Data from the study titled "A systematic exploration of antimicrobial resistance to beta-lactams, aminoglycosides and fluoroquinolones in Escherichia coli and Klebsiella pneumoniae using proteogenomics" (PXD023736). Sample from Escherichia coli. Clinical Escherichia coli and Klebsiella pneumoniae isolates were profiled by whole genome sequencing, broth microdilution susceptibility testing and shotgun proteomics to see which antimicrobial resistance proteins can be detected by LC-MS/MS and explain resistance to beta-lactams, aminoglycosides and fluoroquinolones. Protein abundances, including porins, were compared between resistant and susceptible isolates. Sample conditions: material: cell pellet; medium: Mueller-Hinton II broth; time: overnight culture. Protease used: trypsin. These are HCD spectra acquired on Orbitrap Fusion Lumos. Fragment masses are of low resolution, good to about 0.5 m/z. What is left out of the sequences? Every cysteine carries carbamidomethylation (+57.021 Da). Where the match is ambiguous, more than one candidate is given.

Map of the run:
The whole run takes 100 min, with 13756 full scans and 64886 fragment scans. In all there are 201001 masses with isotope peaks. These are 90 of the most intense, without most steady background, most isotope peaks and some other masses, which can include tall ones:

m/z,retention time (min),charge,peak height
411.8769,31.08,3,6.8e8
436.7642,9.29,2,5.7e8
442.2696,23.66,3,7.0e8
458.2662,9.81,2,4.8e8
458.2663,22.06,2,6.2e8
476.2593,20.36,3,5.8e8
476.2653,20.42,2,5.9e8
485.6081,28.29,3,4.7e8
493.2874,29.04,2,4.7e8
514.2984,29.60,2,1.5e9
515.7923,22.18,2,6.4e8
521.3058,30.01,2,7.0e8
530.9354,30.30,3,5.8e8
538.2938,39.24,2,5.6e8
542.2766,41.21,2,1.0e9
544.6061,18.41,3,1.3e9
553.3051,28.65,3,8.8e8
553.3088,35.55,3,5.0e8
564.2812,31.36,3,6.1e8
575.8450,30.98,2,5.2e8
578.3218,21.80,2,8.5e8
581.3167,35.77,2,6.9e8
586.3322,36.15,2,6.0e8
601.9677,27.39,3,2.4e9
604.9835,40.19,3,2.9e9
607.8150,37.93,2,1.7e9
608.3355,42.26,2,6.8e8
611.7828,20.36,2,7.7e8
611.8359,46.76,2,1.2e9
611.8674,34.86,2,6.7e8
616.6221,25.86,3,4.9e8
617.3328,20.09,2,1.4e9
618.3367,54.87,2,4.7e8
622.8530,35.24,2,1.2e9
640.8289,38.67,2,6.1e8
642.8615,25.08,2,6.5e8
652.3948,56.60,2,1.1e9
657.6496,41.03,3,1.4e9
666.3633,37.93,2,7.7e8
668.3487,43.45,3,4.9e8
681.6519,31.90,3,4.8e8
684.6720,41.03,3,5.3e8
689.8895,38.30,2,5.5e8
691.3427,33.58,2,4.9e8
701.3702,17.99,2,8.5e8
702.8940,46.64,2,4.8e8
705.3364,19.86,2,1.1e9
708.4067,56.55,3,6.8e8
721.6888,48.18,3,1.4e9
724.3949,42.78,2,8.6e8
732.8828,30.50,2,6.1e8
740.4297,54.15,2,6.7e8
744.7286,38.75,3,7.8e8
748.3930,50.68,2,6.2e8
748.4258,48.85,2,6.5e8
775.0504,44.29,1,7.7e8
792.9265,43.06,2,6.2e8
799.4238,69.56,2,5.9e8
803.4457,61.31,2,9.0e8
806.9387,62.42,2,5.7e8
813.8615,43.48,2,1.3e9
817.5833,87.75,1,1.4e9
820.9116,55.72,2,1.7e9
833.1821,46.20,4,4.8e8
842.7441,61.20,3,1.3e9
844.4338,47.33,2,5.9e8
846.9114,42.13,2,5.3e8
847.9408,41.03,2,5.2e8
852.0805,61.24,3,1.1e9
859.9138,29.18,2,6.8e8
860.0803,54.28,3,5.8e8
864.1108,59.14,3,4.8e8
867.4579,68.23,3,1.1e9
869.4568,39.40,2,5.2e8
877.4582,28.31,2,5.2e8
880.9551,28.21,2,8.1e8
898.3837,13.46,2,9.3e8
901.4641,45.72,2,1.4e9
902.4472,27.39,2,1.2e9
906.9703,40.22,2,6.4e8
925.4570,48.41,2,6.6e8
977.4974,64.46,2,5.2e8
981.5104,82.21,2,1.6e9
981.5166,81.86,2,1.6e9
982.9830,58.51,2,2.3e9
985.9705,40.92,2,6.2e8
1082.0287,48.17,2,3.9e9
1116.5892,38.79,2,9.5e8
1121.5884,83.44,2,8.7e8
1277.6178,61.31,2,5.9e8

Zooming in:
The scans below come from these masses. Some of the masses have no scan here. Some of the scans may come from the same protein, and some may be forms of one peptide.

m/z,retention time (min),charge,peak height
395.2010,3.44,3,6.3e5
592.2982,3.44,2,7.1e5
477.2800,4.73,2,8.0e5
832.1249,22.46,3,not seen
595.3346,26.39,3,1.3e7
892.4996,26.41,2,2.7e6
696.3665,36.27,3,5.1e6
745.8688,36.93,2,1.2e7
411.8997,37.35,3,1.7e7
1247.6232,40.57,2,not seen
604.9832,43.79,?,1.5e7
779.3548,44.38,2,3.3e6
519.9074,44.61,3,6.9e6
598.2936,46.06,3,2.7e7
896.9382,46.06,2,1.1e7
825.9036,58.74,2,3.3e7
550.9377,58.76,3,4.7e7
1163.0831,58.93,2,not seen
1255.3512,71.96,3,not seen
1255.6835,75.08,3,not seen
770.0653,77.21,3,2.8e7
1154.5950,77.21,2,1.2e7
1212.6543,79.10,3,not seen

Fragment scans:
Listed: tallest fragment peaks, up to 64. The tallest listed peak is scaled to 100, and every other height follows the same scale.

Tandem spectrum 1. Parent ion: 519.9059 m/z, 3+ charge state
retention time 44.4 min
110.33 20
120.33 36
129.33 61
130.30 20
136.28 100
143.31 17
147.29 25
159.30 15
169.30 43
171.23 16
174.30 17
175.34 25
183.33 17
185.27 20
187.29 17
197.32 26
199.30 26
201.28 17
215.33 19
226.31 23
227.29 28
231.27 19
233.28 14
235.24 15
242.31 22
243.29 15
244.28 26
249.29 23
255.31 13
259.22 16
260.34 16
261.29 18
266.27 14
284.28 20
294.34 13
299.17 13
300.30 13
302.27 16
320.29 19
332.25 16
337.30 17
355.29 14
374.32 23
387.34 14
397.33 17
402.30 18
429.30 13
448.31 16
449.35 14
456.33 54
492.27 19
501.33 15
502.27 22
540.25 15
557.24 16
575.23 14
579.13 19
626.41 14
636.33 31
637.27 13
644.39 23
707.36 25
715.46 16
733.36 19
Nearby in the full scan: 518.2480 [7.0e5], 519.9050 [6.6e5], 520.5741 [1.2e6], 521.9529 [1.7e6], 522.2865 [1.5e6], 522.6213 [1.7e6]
Labelled peaks: 147.29 y1, 337.30 y2, 169.30 y2^2, 579.13 y4, 636.33 y5, 707.36 y6, 492.27 y8^2, 575.23 b5, 136.28 immonium Y, 637.27 y5 13C
ID: ENSEDIYAGIEW[+3.9949]K [0.90]
Source protein: Isocitrate dehydrogenase [NADP] (icd, P08200)

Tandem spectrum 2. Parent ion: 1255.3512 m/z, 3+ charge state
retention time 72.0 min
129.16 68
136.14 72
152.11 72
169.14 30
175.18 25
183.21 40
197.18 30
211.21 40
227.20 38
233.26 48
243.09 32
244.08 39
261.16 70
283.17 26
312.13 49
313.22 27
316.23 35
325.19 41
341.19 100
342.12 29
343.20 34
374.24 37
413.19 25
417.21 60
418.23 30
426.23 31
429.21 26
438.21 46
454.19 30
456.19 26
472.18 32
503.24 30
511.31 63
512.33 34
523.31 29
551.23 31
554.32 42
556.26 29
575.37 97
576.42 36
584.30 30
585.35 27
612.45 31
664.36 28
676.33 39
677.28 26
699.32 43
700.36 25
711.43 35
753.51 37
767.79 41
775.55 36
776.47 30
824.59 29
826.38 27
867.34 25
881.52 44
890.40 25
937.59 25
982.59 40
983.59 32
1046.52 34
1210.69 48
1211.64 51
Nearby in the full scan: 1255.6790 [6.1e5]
Labelled peaks: 575.37 y5, 676.33 y6, 775.55 y7, 890.40 y8, 1046.52 y10, 343.20 b3, 456.19 b4, 584.30 b5, 699.32 b6, 1210.69 b11, 824.59 b15^2, 129.16 y1-18, 867.34 b8-17, 556.26 b10^2 or a5, 136.14 immonium Y, 576.42 y5 13C, 700.36 b6 13C
ID: KITLQN[+0.9840]GKLNVPENPIIPYIEGDGIGVDVTPAM[+15.9949]LK [0.80] or KITLQ[+0.9840]NGKLNVPENPIIPYIEGDGIGVDVTPAM[+15.9949]LK [0.05]
Source protein: Isocitrate dehydrogenase [NADP] (icd, P08200)

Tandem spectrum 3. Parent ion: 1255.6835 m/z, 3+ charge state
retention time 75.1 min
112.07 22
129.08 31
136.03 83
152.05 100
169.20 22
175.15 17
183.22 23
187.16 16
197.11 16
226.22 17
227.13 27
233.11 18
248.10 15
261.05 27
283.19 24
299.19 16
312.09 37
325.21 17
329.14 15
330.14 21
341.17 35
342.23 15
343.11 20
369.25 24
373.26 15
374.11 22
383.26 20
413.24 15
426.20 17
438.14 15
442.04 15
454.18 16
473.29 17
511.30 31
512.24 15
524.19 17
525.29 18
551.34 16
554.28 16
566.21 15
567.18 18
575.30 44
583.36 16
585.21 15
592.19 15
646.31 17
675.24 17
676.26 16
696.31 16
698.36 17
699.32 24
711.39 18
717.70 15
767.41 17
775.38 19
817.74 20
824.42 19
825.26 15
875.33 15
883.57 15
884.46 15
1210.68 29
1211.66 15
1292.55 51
Labelled peaks: 575.30 y5, 775.38 y7, 343.11 b3, 699.32 b6, 1210.68 b11, 824.42 b15^2, 129.08 y1-18, 325.21 b3-18, 136.03 immonium Y, 1211.66 b11 13C
ID: KITLQN[+0.9840]GKLNVPENPIIPYIEGDGIGVDVTPAM[+15.9949]LK as its M+1 isotope [0.50] or KITLQNGKLN[+0.9840]VPENPIIPYIEGDGIGVDVTPAM[+15.9949]LK as its M+1 isotope [0.10] or KITLQ[+0.9840]NGKLNVPENPIIPYIEGDGIGVDVTPAM[+15.9949]LK as its M+1 isotope [0.05]
Source protein: Isocitrate dehydrogenase [NADP] (icd, P08200), if the peptide is right

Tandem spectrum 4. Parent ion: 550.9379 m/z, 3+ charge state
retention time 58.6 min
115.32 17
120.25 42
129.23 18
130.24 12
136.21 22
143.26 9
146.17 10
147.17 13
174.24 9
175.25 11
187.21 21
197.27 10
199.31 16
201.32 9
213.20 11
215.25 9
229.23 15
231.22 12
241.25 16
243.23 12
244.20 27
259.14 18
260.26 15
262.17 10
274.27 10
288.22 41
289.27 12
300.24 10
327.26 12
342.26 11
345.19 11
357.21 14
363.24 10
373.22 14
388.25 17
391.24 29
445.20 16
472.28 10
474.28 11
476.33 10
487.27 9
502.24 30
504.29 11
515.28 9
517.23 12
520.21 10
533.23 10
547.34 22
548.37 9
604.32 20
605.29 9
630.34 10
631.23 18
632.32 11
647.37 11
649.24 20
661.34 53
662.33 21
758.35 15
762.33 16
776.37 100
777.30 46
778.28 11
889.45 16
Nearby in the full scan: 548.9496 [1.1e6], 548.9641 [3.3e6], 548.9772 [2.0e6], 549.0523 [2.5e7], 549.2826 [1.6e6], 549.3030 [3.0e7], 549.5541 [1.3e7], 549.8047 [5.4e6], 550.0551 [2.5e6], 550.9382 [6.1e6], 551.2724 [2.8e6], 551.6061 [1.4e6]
Labelled peaks: 147.17 y1, 547.34 y4, 274.27 y4^2, 604.32 y5, 661.34 y6, 776.37 y7, 889.45 y8, 502.24 y9^2, 259.14 b2, 520.21 b5, 649.24 b6, 762.33 b7, 631.23 b6-18, 445.20 y8^2 or b4-18, 120.25 immonium F, 548.37 y4 13C, 605.29 y5 13C, 662.33 y6 13C, 777.30 y7 13C
ID: EEFGGELIDGGPW[+3.9949]LK [0.90]
Source protein: Isocitrate dehydrogenase [NADP] (icd, P08200)

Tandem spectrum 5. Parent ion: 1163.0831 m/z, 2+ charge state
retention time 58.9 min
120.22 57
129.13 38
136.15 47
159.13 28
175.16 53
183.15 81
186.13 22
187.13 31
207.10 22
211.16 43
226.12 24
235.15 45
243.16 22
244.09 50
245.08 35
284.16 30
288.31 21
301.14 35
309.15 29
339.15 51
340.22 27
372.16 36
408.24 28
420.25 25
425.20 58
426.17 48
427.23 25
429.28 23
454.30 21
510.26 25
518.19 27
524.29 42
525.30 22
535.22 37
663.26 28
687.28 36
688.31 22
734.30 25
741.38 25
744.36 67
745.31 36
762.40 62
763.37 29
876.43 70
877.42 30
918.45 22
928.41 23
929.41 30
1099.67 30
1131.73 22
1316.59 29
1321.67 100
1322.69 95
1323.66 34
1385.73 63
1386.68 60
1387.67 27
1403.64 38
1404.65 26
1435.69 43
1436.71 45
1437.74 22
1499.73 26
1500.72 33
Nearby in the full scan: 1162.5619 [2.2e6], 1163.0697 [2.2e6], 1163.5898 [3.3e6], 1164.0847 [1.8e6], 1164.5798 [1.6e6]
Labelled peaks: 175.16 y1, 288.31 y2, 235.15 b2, 420.25 b4, 535.22 b5, 663.26 b6, 762.40 b7, 876.43 b8, 518.19 b5-17, 744.36 b7-18, 207.10 a2, 745.31 b7-18 13C, 763.37 b7 13C, 877.42 b8 13C
ID: YAGQDKVNPGSIILSAEM[+15.9949]M[+15.9949]LR [0.90]
Source protein: Isocitrate dehydrogenase [NADP] (icd, P08200)

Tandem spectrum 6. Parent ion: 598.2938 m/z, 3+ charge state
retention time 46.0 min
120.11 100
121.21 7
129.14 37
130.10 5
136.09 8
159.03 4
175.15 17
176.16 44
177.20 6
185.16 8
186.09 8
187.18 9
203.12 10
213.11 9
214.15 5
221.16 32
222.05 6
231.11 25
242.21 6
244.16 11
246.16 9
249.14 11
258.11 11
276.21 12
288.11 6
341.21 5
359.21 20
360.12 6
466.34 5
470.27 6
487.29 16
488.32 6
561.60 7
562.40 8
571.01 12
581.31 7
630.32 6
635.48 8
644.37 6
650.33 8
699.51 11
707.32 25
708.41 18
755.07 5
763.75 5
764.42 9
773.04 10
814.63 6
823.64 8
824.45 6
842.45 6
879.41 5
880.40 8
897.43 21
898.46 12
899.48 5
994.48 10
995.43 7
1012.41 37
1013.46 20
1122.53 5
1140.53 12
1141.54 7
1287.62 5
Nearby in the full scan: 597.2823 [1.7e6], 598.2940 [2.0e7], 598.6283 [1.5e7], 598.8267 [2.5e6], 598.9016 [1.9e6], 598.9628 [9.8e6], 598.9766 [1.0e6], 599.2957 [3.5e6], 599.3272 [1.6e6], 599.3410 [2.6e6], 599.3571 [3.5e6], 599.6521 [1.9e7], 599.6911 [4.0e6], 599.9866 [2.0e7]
Labelled peaks: 175.15 y1, 246.16 y2, 359.21 y3, 487.29 y4, 244.16 y4^2, 650.33 y5, 707.32 y6, 897.43 y7, 1012.41 y8, 1140.53 y9, 571.01 y9^2, 1287.62 y10, 644.37 y10^2, 773.04 y13^2, 823.64 y14^2, 249.14 b2, 341.21 y3-18, 470.27 y4-17, 880.40 y7-17, 994.48 y8-18, 1122.53 y9-18, 699.51 y12-18^2, 231.11 b2-18, 221.16 a2, 120.11 immonium F, 136.09 immonium Y, 488.32 y4 13C, 898.46 y7 13C, 1013.46 y8 13C, 1141.54 y9 13C
ID: FTEGAFKDW[+3.9949]GYQLAR [0.90]
Source protein: Isocitrate dehydrogenase [NADP] (icd, P08200)

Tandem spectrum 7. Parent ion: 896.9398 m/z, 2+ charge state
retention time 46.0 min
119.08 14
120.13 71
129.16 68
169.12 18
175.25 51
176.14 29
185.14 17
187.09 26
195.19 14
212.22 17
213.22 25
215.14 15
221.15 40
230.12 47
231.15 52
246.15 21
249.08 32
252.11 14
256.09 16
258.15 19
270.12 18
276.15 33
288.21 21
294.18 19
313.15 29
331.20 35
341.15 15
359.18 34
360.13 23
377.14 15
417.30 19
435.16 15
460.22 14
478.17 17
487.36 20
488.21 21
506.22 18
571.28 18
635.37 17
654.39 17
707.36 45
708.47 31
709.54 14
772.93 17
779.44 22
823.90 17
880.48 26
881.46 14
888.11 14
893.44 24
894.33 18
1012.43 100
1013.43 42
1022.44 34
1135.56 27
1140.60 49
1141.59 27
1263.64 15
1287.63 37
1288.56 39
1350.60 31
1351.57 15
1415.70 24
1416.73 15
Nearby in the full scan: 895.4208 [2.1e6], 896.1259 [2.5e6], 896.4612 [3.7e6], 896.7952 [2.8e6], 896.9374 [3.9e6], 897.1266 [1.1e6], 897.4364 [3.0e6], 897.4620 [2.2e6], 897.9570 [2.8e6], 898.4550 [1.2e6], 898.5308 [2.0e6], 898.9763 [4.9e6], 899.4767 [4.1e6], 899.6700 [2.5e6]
The same neutral mass as scan 6, in a different charge state and at about the same time. Shared peaks include that scan's y4, y6, y8, y9, y9^2, y10, y13^2 and y14^2.
Labelled peaks: 175.25 y1, 246.15 y2, 359.18 y3, 487.36 y4, 707.36 y6, 1012.43 y8, 1140.60 y9, 571.28 y9^2, 1287.63 y10, 1415.70 y12, 772.93 y13^2, 823.90 y14^2, 249.08 b2, 435.16 b4, 506.22 b5, 341.15 y3-18, 880.48 y7-17, 231.15 b2-18, 488.21 b5-18, 1288.56 b11-18, 221.15 a2, 478.17 a5, 635.37 b6-18 or y10-18^2, 888.11 p-18^2, 881.46 y7-17 13C, 1013.43 y8 13C, 1141.59 y9 13C, 1416.73 y12 13C
ID: FTEGAFKDW[+3.9949]GYQLAR [0.75]
Source protein: Isocitrate dehydrogenase [NADP] (icd, P08200), if the peptide is right

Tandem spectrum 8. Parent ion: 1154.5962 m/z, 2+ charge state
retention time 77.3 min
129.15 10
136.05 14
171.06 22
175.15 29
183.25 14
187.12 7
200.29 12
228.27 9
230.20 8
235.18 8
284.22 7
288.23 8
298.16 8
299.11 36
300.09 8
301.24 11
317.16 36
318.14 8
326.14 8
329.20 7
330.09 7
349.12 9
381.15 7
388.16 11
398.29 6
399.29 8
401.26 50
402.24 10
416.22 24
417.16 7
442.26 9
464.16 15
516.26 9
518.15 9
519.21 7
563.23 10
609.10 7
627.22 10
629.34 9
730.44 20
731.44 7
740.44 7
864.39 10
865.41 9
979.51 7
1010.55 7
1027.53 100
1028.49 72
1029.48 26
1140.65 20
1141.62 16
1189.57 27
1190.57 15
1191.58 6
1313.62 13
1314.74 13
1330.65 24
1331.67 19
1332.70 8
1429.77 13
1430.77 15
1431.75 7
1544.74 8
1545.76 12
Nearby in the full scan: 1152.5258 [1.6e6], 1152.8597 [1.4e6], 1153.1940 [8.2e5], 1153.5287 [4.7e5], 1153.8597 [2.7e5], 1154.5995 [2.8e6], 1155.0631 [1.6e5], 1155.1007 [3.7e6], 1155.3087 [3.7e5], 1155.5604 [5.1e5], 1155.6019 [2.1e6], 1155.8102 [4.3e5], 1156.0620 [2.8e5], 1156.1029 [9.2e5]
Labelled peaks: 175.15 y1, 288.23 y2, 401.26 y3, 516.26 y4, 629.34 y5, 730.44 y6, 1027.53 y9, 1140.65 y10, 1330.65 y11, 1429.77 y12, 1544.74 y13, 317.16 b3, 416.22 b4, 1010.55 y9-17, 1313.62 y11-17, 171.06 b2-18, 299.11 b3-18, 398.29 b4-18, 399.29 b4-17, 388.16 a4, 136.05 immonium Y, 402.24 y3 13C, 417.16 b4 13C, 731.44 y6 13C, 1028.49 y9 13C, 1141.62 y10 13C, 1314.74 y11-17 13C, 1331.67 y11 13C, 1430.77 y12 13C
ID: STQVYGQDVW[+3.9949]LPAETLDLIR [0.90]
Source protein: Isocitrate dehydrogenase [NADP] (icd, P08200)

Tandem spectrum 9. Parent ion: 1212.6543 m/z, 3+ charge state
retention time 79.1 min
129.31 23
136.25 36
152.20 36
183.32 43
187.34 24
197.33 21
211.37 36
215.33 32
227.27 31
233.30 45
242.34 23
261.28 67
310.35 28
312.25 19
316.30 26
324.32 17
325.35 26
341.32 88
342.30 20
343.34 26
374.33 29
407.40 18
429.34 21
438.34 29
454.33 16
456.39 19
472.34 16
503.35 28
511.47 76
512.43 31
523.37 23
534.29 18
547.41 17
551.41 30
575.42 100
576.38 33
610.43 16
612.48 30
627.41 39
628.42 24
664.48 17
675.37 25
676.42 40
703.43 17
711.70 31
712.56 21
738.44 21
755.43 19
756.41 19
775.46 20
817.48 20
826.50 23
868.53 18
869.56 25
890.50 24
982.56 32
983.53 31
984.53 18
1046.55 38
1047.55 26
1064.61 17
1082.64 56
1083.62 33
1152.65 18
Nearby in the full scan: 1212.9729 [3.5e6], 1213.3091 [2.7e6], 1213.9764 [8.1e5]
Labelled peaks: 407.40 y3, 575.42 y5, 676.42 y6, 775.46 y7, 890.50 y8, 1046.55 y10, 456.39 b4, 756.41 b7, 869.56 b8, 1082.64 b10, 438.34 b4-18, 610.43 b6-18, 738.44 b7-18, 1064.61 b10-18, 136.25 immonium Y, 576.38 y5 13C, 1047.55 y10 13C, 1083.62 b10 13C
ID: ITLQN[+0.9840]GKLNVPENPIIPYIEGDGIGVDVTPAM[+15.9949]LK [0.35] or ITLQNGKLN[+0.9840]VPENPIIPYIEGDGIGVDVTPAM[+15.9949]LK [0.30] or ITLQNGKLNVPENPIIPYIEGDGIGVDVTPAM[+15.9949]LK as its M+1 isotope [0.15]
Source protein: Isocitrate dehydrogenase [NADP] (icd, P08200)

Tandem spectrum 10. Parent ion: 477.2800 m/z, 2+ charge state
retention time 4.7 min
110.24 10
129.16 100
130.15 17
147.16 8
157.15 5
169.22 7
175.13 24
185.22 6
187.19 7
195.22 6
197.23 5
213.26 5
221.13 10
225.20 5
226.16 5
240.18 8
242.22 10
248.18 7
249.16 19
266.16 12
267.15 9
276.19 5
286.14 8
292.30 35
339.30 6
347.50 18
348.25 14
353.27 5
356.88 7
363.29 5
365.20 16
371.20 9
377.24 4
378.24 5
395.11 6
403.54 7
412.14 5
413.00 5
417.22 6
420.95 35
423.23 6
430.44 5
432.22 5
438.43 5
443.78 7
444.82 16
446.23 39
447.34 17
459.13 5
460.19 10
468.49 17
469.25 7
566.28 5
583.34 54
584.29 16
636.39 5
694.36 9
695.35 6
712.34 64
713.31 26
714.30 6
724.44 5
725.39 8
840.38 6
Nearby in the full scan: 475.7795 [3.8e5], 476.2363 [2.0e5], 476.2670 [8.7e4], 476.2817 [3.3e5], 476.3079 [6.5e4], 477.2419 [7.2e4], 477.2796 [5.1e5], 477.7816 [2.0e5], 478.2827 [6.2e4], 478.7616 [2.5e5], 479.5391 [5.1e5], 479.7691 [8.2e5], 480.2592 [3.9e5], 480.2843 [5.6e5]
Labelled peaks: 175.13 y1, 276.19 y2, 446.23 y4, 583.34 y5, 292.30 y5^2, 712.34 y6, 840.38 y7, 420.95 y7^2, 242.22 b2, 371.20 b3, 157.15 y1-18, 566.28 y5-17, 694.36 y6-18, 225.20 b2-17, 353.27 b3-18, 468.49 p-18^2, 110.24 immonium H, 584.29 y5 13C, 713.31 y6 13C
ID: LKEHGLTR [0.99]
Source protein: Uncharacterized protein YbgA (ybgA, P24252)

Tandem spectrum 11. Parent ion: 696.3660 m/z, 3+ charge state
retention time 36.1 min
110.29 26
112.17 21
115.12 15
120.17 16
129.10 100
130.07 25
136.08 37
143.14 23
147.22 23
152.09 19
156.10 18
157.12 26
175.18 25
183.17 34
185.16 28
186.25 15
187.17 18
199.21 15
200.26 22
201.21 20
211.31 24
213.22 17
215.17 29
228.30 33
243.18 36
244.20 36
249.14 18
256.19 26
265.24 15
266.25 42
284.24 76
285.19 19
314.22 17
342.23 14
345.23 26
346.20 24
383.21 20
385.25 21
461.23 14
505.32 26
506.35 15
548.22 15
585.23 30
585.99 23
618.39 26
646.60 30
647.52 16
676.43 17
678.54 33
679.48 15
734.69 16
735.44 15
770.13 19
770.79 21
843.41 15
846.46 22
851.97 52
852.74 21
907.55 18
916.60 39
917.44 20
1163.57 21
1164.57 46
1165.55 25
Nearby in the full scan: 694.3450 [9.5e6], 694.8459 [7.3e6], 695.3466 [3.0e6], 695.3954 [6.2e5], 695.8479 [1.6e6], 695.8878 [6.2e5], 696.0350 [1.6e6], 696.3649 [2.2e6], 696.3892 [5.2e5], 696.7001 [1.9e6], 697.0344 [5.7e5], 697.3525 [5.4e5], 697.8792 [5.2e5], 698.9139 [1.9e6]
Labelled peaks: 147.22 y1, 284.24 y2, 383.21 y3, 585.23 y10^2, 678.54 y12^2, 770.79 y14^2, 851.97 y15^2, 916.60 y16^2, 143.14 b2, 256.19 b3, 385.25 b4, 548.22 b5, 129.10 y1-18, 266.25 y2-18, 115.12 a2, 228.30 a3, 110.29 immonium H, 136.08 immonium Y
ID: AAIEYAIAN[+0.9840]DRDSVTLVHK [0.85]
Source protein: Isocitrate dehydrogenase [NADP] (icd, P08200)

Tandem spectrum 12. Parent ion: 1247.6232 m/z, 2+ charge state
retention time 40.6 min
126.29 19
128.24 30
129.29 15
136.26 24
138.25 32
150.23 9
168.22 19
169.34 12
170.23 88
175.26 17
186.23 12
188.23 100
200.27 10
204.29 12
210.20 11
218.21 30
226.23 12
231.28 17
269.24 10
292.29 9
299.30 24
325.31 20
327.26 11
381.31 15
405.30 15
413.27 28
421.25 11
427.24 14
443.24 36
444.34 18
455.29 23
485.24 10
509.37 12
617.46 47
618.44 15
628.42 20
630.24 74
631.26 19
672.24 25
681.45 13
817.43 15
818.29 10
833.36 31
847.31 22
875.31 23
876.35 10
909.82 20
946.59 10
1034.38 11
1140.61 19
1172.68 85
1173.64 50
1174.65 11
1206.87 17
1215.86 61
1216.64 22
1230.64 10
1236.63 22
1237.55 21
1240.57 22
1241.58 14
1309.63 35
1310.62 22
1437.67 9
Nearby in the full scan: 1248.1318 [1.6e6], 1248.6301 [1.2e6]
Labelled peaks: 175.26 y1, 681.45 y5, 1236.63 y10, 327.26 b2, 455.29 b3, 630.24 b11^2, 1240.57 b11-18, 299.30 a2, 427.24 a3, 1237.55 y10 13C
ID: YYQGTPSPVKHPELTDM[+15.9949]VIFR [0.90]
Source protein: Isocitrate dehydrogenase [NADP] (icd, P08200)

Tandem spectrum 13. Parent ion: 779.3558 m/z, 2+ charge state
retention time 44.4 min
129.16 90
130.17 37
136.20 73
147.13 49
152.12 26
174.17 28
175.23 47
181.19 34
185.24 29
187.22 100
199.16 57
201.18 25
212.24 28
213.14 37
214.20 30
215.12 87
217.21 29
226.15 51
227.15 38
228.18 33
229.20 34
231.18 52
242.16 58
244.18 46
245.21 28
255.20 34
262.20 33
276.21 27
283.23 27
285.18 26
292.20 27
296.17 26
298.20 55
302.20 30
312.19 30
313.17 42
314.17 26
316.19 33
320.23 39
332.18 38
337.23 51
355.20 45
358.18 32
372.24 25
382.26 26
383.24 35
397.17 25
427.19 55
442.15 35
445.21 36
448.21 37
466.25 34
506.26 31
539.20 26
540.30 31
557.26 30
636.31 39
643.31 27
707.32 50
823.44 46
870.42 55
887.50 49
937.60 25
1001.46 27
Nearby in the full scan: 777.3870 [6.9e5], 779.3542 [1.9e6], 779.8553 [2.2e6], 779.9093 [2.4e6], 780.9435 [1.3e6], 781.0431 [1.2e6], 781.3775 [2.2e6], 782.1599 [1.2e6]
Same neutral mass as scan 1, at another charge and at about the same time. The peaks in common include scan 1's y1, y2, y5 and y6.
Labelled peaks: 147.13 y1, 337.23 y2, 466.25 y3, 636.31 y5, 707.32 y6, 870.42 y7, 244.18 b2, 442.15 b4-18, 557.26 b5-18, 136.20 immonium Y
ID: ENSEDIYAGIEW[+3.9949]K [0.90]
Source protein: Isocitrate dehydrogenase [NADP] (icd, P08200)

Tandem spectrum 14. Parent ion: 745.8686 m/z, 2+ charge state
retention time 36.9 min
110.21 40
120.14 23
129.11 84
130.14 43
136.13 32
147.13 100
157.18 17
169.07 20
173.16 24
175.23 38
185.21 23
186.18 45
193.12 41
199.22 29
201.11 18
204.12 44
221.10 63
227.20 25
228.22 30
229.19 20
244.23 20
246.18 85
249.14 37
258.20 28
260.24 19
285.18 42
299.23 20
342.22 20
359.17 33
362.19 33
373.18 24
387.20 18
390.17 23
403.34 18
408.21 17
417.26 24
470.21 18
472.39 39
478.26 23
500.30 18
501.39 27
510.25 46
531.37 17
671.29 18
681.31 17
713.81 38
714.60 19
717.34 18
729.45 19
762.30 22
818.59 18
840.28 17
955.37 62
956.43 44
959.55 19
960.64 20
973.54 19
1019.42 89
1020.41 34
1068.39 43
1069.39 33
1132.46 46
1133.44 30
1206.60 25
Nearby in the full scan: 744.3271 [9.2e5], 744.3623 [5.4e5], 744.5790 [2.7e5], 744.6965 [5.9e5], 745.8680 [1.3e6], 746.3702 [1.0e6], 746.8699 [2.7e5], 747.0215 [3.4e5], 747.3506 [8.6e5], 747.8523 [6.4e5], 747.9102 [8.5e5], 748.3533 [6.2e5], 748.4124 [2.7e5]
Labelled peaks: 147.13 y1, 246.18 y2, 359.17 y3, 472.39 y4, 729.45 y7, 959.55 y9, 1206.60 y11, 285.18 b2, 762.30 b6, 417.26 b7^2, 1019.42 b9, 510.25 b9^2, 1132.46 b10, 129.11 y1-18, 228.22 y2-18, 342.22 b3 or y3-17, 1020.41 b9 13C, 1133.44 b10 13C
ID: HM[+15.9949]GW[+3.9949]TEAADLIVK [0.90]
Source protein: Isocitrate dehydrogenase [NADP] (icd, P08200)

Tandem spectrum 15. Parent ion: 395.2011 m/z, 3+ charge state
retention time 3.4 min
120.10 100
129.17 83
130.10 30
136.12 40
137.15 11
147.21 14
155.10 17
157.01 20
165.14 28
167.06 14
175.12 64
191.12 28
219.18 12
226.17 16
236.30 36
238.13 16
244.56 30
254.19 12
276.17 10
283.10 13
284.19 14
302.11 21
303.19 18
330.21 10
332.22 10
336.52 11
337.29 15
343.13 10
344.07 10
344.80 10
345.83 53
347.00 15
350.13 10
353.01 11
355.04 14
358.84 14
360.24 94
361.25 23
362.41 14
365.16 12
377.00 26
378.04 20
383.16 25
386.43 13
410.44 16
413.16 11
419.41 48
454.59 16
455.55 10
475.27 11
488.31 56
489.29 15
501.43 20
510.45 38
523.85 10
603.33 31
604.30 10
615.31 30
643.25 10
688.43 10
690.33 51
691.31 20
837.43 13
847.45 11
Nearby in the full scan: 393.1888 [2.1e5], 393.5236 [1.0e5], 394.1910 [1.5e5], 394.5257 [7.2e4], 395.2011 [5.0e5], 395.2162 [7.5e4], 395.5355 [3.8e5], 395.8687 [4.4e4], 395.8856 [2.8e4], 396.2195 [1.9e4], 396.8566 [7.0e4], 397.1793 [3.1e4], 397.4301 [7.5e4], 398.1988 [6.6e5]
Labelled peaks: 175.12 y1, 303.19 y2, 360.24 y3, 488.31 y4, 244.56 y4^2, 603.33 y5, 302.11 y5^2, 690.33 y6, 345.83 y6^2, 837.43 y7, 419.41 y7^2, 276.17 b2, 413.16 b7^2, 120.10 immonium F, 361.25 y3 13C, 489.29 y4 13C, 604.30 y5 13C, 691.31 y6 13C
ID: M[+15.9949]QAFSDKGKR [0.99]
Source protein: Lipopolysaccharide export system protein LptA (lptA, P0ADV3)

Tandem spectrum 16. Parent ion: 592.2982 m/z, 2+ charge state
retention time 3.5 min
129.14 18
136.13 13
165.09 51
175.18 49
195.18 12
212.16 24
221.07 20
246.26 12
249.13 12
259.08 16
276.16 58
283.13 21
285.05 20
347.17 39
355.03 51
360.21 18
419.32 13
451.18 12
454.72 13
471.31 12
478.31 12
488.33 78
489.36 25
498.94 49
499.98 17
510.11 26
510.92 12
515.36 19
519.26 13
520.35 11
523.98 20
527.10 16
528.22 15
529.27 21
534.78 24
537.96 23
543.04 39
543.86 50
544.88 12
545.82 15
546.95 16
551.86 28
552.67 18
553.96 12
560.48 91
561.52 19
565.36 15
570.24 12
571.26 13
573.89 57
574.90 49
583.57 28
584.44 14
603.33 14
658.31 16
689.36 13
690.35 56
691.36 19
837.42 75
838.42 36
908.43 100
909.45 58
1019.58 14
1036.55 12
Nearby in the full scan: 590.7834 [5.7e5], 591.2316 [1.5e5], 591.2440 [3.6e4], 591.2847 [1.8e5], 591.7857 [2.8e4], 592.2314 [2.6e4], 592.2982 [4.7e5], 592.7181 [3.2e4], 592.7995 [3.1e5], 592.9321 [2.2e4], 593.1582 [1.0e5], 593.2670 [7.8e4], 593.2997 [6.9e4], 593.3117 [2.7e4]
The same neutral mass as scan 15, in a different charge state and at about the same time. Shared peaks include that scan's b2, y1, y3, y4, y5, y6, y7 and y7^2.
Labelled peaks: 175.18 y1, 360.21 y3, 488.33 y4, 603.33 y5, 690.35 y6, 837.42 y7, 419.32 y7^2, 908.43 y8, 454.72 y8^2, 1036.55 y9, 276.16 b2, 347.17 b3, 471.31 y4-17, 259.08 b2-17, 583.57 p-18^2, 489.36 y4 13C, 691.36 y6 13C, 838.42 y7 13C, 909.45 y8 13C
ID: M[+15.9949]QAFSDKGKR [0.99]
Source protein: Lipopolysaccharide export system protein LptA (lptA, P0ADV3)

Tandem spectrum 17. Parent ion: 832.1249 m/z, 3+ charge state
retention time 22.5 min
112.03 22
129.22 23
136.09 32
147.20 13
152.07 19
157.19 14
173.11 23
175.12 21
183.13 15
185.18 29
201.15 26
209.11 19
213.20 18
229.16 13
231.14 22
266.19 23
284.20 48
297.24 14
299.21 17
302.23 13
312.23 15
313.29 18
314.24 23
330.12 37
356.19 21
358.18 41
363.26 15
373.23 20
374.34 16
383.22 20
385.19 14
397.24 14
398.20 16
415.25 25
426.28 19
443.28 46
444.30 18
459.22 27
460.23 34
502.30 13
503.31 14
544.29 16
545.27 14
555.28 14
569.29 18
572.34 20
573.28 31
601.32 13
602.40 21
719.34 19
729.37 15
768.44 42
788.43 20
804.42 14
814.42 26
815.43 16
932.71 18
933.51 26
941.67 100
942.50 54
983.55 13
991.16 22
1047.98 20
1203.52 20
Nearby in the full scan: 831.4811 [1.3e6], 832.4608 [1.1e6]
Labelled peaks: 147.20 y1, 443.28 y4, 544.29 y5, 729.37 y7, 941.67 y17^2, 991.16 y18^2, 1047.98 y19^2, 201.15 b2, 302.23 b3, 426.28 y4-17, 183.13 b2-18, 284.20 b3-18, 383.22 b4-18, 173.11 a2, 373.23 a4, 444.30 y4 13C
ID: VTTVLVPSQLQDKNNKGQTPAQK [0.90]
Source protein: Lipopolysaccharide export system protein LptA (lptA, P0ADV3)

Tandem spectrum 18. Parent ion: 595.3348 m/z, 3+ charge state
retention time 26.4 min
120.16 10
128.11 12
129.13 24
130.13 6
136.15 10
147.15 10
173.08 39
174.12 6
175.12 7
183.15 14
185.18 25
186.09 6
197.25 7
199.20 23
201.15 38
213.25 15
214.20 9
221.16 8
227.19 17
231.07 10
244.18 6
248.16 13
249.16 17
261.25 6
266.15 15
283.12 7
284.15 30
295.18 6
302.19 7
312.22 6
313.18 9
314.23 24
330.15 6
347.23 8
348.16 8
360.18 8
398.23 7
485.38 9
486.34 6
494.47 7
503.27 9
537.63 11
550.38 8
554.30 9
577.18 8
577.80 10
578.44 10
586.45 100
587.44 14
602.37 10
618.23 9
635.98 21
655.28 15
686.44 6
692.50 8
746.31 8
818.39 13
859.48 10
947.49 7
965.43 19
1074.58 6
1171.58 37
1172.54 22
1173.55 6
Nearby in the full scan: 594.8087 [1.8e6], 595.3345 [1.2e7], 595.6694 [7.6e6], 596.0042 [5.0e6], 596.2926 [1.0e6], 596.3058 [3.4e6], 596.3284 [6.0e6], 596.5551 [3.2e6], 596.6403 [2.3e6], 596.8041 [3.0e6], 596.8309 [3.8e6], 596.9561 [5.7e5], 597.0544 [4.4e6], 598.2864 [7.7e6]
Compared with scan 17, the neutral mass is about 710.37 Da lighter. Recurring here: that scan's b2, b3 and y1. Moved by the same mass, divided by the ion's charge: that scan's y17^2 to 586.45 (y10^2 here), y18^2 to 635.98 (y11^2 here).
Labelled peaks: 147.15 y1, 261.25 y2, 503.27 y4, 618.23 y5, 746.31 y6, 859.48 y7, 494.47 y8^2, 330.15 y8^3, 1074.58 y9, 537.63 y9^2, 1171.58 y10, 586.45 y10^2, 635.98 y11^2, 201.15 b2, 302.19 b3, 129.13 y1-18, 244.18 y2-17, 183.15 b2-18, 284.15 b3-18, 173.08 a2, 485.38 y4-18 or y8-18^2, 692.50 y12^2 or b7-18, 1172.54 y10 13C
ID: VTTVLVPSQLQDKNNK [0.99]
Source protein: Lipopolysaccharide export system protein LptA (lptA, P0ADV3)

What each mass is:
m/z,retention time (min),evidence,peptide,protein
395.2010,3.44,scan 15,M[+15.9949]QAFSDKGKR,lptA
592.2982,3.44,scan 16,M[+15.9949]QAFSDKGKR,lptA
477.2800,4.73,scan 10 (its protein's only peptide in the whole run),LKEHGLTR,ybgA (rests on one peptide)
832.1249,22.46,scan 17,VTTVLVPSQLQDKNNKGQTPAQK,lptA
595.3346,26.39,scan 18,VTTVLVPSQLQDKNNK,lptA
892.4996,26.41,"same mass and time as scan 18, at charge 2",VTTVLVPSQLQDKNNK,lptA
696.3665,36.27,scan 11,AAIEYAIAN[+0.9840]DRDSVTLVHK,icd
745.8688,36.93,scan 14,HM[+15.9949]GW[+3.9949]TEAADLIVK,icd
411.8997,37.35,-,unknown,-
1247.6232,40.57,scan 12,YYQGTPSPVKHPELTDM[+15.9949]VIFR,icd
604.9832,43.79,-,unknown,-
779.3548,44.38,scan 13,ENSEDIYAGIEW[+3.9949]K,icd
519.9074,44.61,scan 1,ENSEDIYAGIEW[+3.9949]K,icd
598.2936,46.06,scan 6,FTEGAFKDW[+3.9949]GYQLAR,icd
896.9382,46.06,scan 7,FTEGAFKDW[+3.9949]GYQLAR (uncertain),"icd, if the peptide is right"
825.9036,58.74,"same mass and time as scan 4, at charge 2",EEFGGELIDGGPW[+3.9949]LK,icd
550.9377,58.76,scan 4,EEFGGELIDGGPW[+3.9949]LK,icd
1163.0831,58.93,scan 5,YAGQDKVNPGSIILSAEM[+15.9949]M[+15.9949]LR,icd
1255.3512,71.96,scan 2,KITLQN[+0.9840]GKLNVPENPIIPYIEGDGIGVDVTPAM[+15.9949]LK (site uncertain),icd
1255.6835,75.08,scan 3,KITLQN[+0.9840]GKLNVPENPIIPYIEGDGIGVDVTPAM[+15.9949]LK as its M+1 isotope (uncertain),"icd, if the peptide is right"
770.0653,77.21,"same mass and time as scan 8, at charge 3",STQVYGQDVW[+3.9949]LPAETLDLIR,icd
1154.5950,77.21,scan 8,STQVYGQDVW[+3.9949]LPAETLDLIR,icd
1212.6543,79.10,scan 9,ITLQN[+0.9840]GKLNVPENPIIPYIEGDGIGVDVTPAM[+15.9949]LK (modification uncertain),icd

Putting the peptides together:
- Scans 1, 2, 4, 5, 6, 8, 9, 11, 12, 13 and 14: 10 peptides of Isocitrate dehydrogenase [NADP] (icd, P08200). These scans cover residues 13-47, 74-93, 133-166, 212-230, 236-265 and 345-378 of its 416 residues. Scans 3 and 7 may belong here too.
- Scans 15, 16, 17 and 18: 3 peptides of Lipopolysaccharide export system protein LptA (lptA, P0ADV3). These scans cover residues 150-182 of its 185 residues.